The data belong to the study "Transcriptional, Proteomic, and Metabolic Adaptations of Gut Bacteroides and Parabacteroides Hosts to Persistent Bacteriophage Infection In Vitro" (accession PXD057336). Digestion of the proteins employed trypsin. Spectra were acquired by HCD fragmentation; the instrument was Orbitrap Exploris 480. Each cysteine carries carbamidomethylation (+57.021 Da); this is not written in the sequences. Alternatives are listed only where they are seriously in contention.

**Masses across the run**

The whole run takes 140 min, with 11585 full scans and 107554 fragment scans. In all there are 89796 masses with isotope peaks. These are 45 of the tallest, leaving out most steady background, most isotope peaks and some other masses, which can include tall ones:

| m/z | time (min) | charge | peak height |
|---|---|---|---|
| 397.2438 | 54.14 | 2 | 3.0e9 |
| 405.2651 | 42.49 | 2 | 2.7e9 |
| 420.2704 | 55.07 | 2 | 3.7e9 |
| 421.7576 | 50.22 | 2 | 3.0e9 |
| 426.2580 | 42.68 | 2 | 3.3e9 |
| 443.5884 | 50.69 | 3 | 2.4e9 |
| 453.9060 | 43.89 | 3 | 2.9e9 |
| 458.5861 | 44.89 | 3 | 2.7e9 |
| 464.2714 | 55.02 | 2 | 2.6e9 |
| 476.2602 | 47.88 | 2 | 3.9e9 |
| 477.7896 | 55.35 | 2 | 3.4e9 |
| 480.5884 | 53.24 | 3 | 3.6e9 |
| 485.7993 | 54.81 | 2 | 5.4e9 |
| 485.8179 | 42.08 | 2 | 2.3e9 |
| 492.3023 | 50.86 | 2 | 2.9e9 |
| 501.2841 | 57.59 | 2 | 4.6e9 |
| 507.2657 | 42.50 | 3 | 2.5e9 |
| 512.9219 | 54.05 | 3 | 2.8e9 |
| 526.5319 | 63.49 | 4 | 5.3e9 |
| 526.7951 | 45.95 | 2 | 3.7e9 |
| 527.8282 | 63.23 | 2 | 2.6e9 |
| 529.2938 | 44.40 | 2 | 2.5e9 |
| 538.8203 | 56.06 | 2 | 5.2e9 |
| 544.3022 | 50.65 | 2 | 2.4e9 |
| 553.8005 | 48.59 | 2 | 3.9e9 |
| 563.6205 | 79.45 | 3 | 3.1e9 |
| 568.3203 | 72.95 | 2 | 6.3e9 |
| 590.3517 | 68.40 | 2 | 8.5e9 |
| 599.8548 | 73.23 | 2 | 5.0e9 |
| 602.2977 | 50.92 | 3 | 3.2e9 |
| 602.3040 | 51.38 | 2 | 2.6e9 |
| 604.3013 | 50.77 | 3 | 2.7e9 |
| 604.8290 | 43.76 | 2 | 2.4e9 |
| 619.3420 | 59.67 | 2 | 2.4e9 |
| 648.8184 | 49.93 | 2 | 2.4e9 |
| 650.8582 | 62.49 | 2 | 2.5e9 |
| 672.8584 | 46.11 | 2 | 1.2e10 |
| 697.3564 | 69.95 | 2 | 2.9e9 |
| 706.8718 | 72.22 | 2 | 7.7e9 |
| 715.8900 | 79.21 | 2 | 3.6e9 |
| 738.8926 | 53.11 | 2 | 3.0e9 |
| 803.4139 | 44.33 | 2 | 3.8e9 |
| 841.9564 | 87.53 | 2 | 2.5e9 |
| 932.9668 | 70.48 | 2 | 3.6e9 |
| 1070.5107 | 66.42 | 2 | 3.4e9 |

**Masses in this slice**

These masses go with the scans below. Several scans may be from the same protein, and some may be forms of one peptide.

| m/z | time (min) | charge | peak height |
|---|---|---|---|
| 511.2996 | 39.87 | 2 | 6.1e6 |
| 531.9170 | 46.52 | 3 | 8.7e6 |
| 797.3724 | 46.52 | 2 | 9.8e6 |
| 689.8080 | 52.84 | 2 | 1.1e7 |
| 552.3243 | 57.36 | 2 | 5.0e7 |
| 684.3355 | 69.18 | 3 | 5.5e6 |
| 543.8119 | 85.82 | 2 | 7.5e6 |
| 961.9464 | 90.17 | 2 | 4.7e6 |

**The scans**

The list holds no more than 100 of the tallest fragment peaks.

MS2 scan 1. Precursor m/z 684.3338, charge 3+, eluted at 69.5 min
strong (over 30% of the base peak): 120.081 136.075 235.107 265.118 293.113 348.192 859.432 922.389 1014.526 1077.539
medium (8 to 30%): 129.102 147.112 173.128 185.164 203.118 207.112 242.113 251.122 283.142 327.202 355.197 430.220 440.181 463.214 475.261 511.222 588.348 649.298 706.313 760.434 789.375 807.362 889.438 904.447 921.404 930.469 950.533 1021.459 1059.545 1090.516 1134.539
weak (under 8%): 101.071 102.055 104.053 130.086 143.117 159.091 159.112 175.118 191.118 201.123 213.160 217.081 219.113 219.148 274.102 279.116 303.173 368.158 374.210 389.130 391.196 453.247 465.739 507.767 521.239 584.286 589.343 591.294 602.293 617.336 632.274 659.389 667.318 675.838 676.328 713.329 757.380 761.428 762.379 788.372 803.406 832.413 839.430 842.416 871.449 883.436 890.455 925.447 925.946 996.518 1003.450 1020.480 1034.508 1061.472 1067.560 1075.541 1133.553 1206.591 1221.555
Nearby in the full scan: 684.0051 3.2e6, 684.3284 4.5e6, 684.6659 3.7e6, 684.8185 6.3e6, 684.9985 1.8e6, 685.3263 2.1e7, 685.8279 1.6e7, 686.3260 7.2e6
Candidates:
  KDFPGGWTGDTETALTAAGR, strong, 90%
Source protein: Alpha-amylase (DWZ95_17540, A0A415N3C1, Bacteroides intestinalis)
Marked peaks: imm(E) (102.055) | imm(F) (120.081) | imm(W) (159.091) | y1 (175.118) | y3 (303.173) | y4 (374.210) | b3 (391.196) | y5 (475.261) | b6-H2O (584.286) | y6 (588.348) | b6 (602.293) | y7 (659.389) | y8 (760.434) | b7 (788.372) | y9-H2O (871.449) | b8 (889.438) | y18²⁺ (904.447) | b10 (1061.472)
Likely co-fragmented peptide: YEFAPIQNMEK, 2+, precursor 685.32. Ions: y1 (147.112) | b2 (293.113) | b3 (440.181) | b4 (511.222) | y4 (521.239) | y5 (649.298) | y6 (762.379) | y7 (859.432) | y8 (930.469) | y9 (1077.539)

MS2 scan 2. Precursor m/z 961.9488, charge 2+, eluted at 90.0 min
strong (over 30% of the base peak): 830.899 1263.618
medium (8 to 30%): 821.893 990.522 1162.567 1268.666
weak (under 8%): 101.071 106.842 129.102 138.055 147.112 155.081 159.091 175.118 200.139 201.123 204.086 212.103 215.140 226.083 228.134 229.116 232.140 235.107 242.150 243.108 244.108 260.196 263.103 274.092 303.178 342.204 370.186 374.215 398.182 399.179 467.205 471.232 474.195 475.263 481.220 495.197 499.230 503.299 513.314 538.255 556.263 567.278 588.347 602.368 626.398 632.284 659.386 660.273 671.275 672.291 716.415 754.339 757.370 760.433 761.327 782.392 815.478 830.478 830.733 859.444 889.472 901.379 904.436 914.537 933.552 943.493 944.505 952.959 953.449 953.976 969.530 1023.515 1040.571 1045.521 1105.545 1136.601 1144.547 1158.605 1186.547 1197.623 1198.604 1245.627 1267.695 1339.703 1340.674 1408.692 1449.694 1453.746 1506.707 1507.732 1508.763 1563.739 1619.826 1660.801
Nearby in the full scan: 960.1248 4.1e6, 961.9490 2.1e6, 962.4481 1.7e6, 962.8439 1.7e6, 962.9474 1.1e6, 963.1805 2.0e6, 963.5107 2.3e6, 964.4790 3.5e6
Against scan 1, this peptide measures about 128.10 Da lighter. Shared peaks include scan 1's y1, y3, y4, y5, y6, y7, y8 and y18²⁺. Moved by the same mass: that scan's b3 to 263.103 (b2 here), b6 to 474.195 (b5 here), b7 to 660.273 (b6 here), b8 to 761.327 (b7 here).
Candidates:
  DFPGGWTGDTETALTAAGR, very strong, 99%
Source protein: Alpha-amylase (DWZ95_17540, A0A415N3C1, Bacteroides intestinalis)
Marked peaks: internal-PG (155.081) | imm(W) (159.091) | y1 (175.118) | internal-PGG (212.103) | internal-LT (215.140) | y2 (232.140) | a2 (235.107) | internal-GW (244.108) | b2 (263.103) | y3 (303.178) | y4 (374.215) | internal-PGGW (398.182) | b5 (474.195) | y5 (475.263) | internal-PGGWT (499.230) | y6 (588.347) | a6 (632.284) | y7 (659.386) | b6 (660.273) | y8 (760.433) | b7 (761.327) | y17-H2O²⁺ (821.893) | y17²⁺ (830.899) | y9 (889.472) | y18²⁺ (904.436) | y10 (990.522) | y11 (1105.545) | y12-H2O (1144.547) | y12 (1162.567) | y13 (1263.618) | y14 (1449.694) | y15 (1506.707) | y16 (1563.739) | y17 (1660.801)

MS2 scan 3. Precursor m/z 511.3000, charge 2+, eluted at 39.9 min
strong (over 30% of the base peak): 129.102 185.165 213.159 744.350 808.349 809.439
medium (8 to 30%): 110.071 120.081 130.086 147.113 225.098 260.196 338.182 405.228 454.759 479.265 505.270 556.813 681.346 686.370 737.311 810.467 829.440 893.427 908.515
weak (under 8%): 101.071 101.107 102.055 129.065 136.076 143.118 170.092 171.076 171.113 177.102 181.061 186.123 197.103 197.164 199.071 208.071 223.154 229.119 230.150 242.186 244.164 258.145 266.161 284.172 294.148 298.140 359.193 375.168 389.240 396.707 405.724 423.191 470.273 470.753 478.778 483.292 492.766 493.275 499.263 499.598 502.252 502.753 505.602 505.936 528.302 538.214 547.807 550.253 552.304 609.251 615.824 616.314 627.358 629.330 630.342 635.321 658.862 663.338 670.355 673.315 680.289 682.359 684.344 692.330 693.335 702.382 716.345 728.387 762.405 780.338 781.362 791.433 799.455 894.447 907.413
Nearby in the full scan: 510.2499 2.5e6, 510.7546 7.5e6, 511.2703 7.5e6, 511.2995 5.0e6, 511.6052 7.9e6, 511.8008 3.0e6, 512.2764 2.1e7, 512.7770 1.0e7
Candidates:
  IVKEYELK, very strong, 99%
Source protein: Alpha-amylase (DWZ95_17540, A0A415N3C1, Bacteroides intestinalis)
Marked peaks: imm(K) (101.107) | imm(E) (102.055) | y1-H2O (129.102) | y1-NH3 (130.086) | imm(Y) (136.076) | y1 (147.113) | a2 (185.165) | b2 (213.159) | y2-H2O (242.186) | y2 (260.196) | y3 (389.240) | y6-NH3²⁺ (396.707) | y6²⁺ (405.228) | y7²⁺ (454.759) | internal-KEYE (550.253) | y4 (552.304) | y5-H2O (663.338) | y5 (681.346) | b6 (762.405) | y6-H2O (791.433) | y6 (809.439) | y7 (908.515)
Likely co-fragmented peptide: LVAGAADM[Oxidation]EK, 2+, precursor 510.75. Ions: y3 (423.191) | b6 (483.292) | y6 (680.289) | y7 (737.311) | y8 (808.349)

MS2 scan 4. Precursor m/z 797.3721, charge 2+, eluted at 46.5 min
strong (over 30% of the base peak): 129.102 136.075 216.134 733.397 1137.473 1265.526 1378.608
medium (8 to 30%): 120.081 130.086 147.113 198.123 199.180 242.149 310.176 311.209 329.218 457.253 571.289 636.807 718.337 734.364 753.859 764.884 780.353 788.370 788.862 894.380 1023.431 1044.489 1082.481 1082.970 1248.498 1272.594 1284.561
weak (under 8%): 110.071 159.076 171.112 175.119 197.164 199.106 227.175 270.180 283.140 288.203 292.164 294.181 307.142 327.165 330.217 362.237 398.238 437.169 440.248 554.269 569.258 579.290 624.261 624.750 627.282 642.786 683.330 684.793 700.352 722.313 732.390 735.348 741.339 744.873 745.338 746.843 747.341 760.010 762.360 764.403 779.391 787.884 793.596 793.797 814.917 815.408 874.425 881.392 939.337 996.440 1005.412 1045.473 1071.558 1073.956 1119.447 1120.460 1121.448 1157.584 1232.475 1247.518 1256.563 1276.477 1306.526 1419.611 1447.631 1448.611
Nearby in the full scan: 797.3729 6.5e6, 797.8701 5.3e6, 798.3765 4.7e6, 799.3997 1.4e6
Candidates:
  SKIQNECYNFYK, very strong, 99%
Source protein: Alpha-amylase (DWZ95_17540, A0A415N3C1, Bacteroides intestinalis)
Marked peaks: imm(F) (120.081) | y1-H2O (129.102) | y1-NH3 (130.086) | imm(Y) (136.075) | y1 (147.113) | b2-H2O (198.123) | b2-NH3 (199.106) | b2 (216.134) | internal-IQ (242.149) | y2-H2O (292.164) | y2 (310.176) | b3-H2O (311.209) | b3 (329.218) | b4-NH3 (440.248) | b9²⁺ (569.258) | y4 (571.289) | y9-H2O²⁺ (624.261) | y9-NH3²⁺ (624.750) | b10²⁺ (642.786) | b6-NH3 (683.330) | y11-NH3²⁺ (745.338) | y11²⁺ (753.859) | p-H2O²⁺ (788.370) | p-NH3²⁺ (788.862) | y6 (894.380) | y7-H2O (1005.412) | y7 (1023.431) | y8-H2O (1119.447) | b9-NH3 (1120.460) | y8 (1137.473) | y9-H2O (1247.518) | y9-NH3 (1248.498) | y9 (1265.526) | b10 (1284.561) | y10 (1378.608) | b11 (1447.631)

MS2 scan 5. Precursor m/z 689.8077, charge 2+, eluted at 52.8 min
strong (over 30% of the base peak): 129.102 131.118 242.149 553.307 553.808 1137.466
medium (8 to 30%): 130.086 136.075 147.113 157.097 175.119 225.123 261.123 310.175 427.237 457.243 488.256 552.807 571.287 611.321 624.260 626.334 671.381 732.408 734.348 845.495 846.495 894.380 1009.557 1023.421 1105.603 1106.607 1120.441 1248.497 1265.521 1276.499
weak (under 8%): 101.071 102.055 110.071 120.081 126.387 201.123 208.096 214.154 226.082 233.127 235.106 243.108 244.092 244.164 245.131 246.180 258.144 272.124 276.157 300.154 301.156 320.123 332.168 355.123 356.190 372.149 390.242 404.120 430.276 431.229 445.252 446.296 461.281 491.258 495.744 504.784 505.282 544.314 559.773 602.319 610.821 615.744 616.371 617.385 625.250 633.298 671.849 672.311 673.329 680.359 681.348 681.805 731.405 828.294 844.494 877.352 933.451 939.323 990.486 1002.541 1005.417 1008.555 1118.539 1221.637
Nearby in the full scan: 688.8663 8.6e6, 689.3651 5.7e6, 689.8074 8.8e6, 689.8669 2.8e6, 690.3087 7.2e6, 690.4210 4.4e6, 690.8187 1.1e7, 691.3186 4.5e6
Relative to scan 4, this peptide measures about 215.13 Da lighter. Recurring here: scan 4's y1, y2, y4, y6, y7, y8 and y9.
Candidates:
  IQNECYNFYK, very strong, 99%
Source protein: Alpha-amylase (DWZ95_17540, A0A415N3C1, Bacteroides intestinalis)
Marked peaks: imm(Q) (101.071) | imm(E) (102.055) | imm(F) (120.081) | y1-H2O (129.102) | y1-NH3 (130.086) | imm(Y) (136.075) | y1 (147.113) | a2 (214.154) | b2-NH3 (225.123) | b2 (242.149) | y2 (310.175) | b3 (356.190) | internal-QNE (372.149) | internal-NEC (404.120) | y3 (457.243) | y4 (571.287) | y9-H2O²⁺ (624.260) | y5 (734.348) | y6-NH3 (877.352) | y6 (894.380) | y7-H2O (1005.417) | y7 (1023.421) | y8-NH3 (1120.441) | y8 (1137.466) | y9-NH3 (1248.497) | y9 (1265.521)

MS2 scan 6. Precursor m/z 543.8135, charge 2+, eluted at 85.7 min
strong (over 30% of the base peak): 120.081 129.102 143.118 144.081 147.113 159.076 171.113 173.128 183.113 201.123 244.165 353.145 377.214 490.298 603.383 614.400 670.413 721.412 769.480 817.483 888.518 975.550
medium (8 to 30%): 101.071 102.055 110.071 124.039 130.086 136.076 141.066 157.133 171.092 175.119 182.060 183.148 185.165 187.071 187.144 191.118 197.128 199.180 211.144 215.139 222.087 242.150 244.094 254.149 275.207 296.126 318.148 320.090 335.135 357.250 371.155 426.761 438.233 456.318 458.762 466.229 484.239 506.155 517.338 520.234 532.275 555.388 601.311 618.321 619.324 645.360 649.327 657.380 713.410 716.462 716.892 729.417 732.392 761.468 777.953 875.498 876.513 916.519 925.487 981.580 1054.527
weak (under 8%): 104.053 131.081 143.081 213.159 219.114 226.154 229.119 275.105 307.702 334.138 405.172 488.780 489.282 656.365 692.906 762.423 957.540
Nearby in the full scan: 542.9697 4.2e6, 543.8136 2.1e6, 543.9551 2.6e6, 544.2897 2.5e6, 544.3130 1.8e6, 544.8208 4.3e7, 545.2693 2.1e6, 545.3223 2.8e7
Candidates:
  [Gln->pyro-Glu]-QASTLLLTTR, strong, 90%
Source protein: Alpha-amylase (DWZ95_17540, A0A415N3C1, Bacteroides intestinalis)
Marked peaks: imm(Q) (101.071) | y1 (175.119) | b4-H2O (353.145) | b4 (371.155) | y3 (377.214) | b5-H2O (466.229) | b5 (484.239) | y4 (490.298) | y5 (603.383) | y6 (716.462)

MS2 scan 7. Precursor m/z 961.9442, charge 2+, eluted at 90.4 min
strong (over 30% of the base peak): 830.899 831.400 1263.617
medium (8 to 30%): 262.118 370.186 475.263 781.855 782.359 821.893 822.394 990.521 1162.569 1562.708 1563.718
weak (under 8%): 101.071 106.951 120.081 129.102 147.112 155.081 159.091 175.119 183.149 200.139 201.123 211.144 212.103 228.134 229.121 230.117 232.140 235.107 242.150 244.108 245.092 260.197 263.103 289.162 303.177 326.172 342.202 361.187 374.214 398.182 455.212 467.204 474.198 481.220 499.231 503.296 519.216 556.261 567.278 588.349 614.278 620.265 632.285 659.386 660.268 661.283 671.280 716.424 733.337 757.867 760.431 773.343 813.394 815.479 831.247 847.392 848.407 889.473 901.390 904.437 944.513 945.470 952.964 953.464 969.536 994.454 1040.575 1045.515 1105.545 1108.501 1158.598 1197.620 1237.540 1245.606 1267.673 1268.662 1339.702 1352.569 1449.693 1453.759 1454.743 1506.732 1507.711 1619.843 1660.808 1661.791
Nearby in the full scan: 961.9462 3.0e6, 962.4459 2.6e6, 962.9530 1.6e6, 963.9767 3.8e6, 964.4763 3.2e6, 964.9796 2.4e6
Same precursor as scan 2 and at about the same time. Recurring here: that scan's y12, y13, y14, y15, y16, y17, y17²⁺ and y18²⁺.
Candidates:
  DFPGGWTGDTETALTAAGR, very strong, 99%
Source protein: Alpha-amylase (DWZ95_17540, A0A415N3C1, Bacteroides intestinalis)
Marked peaks: imm(F) (120.081) | internal-PG (155.081) | imm(W) (159.091) | y1 (175.119) | internal-PGG (212.103) | y2 (232.140) | a2 (235.107) | internal-GW (244.108) | b2-H2O (245.092) | b2 (263.103) | y3 (303.177) | y4 (374.214) | internal-PGGW (398.182) | b5 (474.198) | y5 (475.263) | internal-PGGWT (499.231) | y6 (588.349) | a6 (632.285) | y7 (659.386) | b6 (660.268) | y8 (760.431) | y17-H2O²⁺ (821.893) | y17-NH3²⁺ (822.394) | y17²⁺ (830.899) | y17²⁺ 13C (831.400) | y9 (889.473) | y18²⁺ (904.437) | y10 (990.521) | y11 (1105.545) | y12 (1162.569) | y13-H2O (1245.606) | y13 (1263.617) | y14 (1449.693) | y15 (1506.732) | y16 (1563.718) | y17 (1660.808)

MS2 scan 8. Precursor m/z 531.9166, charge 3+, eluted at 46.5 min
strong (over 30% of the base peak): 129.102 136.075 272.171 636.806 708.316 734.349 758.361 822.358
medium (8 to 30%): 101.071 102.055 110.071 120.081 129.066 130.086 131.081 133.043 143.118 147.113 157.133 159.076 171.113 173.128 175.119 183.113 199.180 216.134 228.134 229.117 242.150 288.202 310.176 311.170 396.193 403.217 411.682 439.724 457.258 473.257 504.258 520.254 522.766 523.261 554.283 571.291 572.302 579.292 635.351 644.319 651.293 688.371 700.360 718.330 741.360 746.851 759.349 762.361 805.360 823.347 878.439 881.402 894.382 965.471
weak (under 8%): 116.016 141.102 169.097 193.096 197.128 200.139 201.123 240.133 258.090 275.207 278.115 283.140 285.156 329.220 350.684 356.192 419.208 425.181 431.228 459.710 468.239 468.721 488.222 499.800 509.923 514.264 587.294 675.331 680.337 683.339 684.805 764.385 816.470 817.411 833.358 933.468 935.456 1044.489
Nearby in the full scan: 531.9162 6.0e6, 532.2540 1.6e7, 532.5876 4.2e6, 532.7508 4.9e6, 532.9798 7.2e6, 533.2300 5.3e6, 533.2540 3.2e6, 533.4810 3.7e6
The same neutral mass as scan 4, at another charge and at about the same time. Recurring here: scan 4's b2, b3, y1, y2, y4 and y6.
Candidates:
  SKIQNECYNFYK, very strong, 99%
Source protein: Alpha-amylase (DWZ95_17540, A0A415N3C1, Bacteroides intestinalis)
Marked peaks: imm(Q) (101.071) | imm(E) (102.055) | imm(F) (120.081) | y1-H2O (129.102) | y1-NH3 (130.086) | imm(C(cam)) (133.043) | imm(Y) (136.075) | y1 (147.113) | b2 (216.134) | y2 (310.176) | b3 (329.220) | b6²⁺ (350.684) | y4 (571.291) | b6-NH3 (683.339) | b6 (700.360) | y5 (734.349) | y6 (894.382)
Likely co-fragmented peptide: AGLNGMTM[Oxidation]PR, 2+, precursor 532.25. Ions: b2 (129.066) | y1 (175.119) | b3 (242.150) | y2 (272.171) | b4 (356.192) | y3 (419.208) | y4 (520.254) | y5 (651.293) | y6 (708.316) | y7 (822.358)

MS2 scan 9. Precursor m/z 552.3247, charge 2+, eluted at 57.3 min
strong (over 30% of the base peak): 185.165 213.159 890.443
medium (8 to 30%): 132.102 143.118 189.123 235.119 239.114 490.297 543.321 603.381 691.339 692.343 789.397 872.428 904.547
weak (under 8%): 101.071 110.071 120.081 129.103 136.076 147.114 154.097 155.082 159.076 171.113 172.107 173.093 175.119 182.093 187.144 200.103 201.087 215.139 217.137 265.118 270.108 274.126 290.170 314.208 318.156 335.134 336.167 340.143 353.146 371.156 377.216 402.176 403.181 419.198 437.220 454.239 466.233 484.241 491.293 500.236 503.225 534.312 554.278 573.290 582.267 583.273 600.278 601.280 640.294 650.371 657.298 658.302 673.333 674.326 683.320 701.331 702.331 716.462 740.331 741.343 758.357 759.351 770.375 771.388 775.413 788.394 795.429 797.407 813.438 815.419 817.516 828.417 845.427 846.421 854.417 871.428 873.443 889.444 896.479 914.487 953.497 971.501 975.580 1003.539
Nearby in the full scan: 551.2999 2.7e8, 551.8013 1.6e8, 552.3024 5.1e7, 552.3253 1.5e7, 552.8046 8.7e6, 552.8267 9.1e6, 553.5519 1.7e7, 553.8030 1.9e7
Compared with scan 6, this peptide measures about 17.02 Da heavier. Shared peaks include scan 6's y1, y3, y4, y5 and y6.
Candidates:
  QASTLLLTTR, very strong, 99%
Source protein: Alpha-amylase (DWZ95_17540, A0A415N3C1, Bacteroides intestinalis)
Marked peaks: a1 (101.071) | a2 (172.107) | y1 (175.119) | b2-H2O (182.093) | b2 (200.103) | b3-NH3 (270.108) | b4-NH3 (371.156) | y3 (377.216) | b5-NH3 (484.241) | y4 (490.297) | p-H2O²⁺ (543.321) | y5 (603.381) | y6 (716.462) | y7 (817.516) | y8 (904.547) | y9 (975.580)
Likely co-fragmented peptide: VITPHTYTGI, 2+, precursor 551.30. Ions: y1 (132.102) | y2 (189.123) | b2 (213.159) | y3 (290.170) | b3 (314.208) | y5 (554.278) | y6 (691.339) | y7 (788.394) | y8 (889.444)

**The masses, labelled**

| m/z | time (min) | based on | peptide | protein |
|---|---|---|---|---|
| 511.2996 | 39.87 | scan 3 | IVKEYELK | Alpha-amylase (A0A415N3C1) |
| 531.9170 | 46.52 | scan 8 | SKIQNECYNFYK | Alpha-amylase (A0A415N3C1) |
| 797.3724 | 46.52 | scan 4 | SKIQNECYNFYK | Alpha-amylase (A0A415N3C1) |
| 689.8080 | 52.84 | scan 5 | IQNECYNFYK | Alpha-amylase (A0A415N3C1) |
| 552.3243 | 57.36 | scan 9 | QASTLLLTTR | Alpha-amylase (A0A415N3C1) |
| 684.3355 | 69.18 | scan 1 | KDFPGGWTGDTETALTAAGR | Alpha-amylase (A0A415N3C1) |
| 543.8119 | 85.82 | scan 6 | [Gln->pyro-Glu]-QASTLLLTTR | Alpha-amylase (A0A415N3C1) |
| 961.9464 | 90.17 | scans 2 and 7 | DFPGGWTGDTETALTAAGR | Alpha-amylase (A0A415N3C1) |

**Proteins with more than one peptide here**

- Scans 1, 2, 3, 4, 5, 6, 7, 8 and 9: 6 peptides of Alpha-amylase (DWZ95_17540, A0A415N3C1, Bacteroides intestinalis). These scans cover residues 101-108, 457-466 and 492-523 of its 616 residues.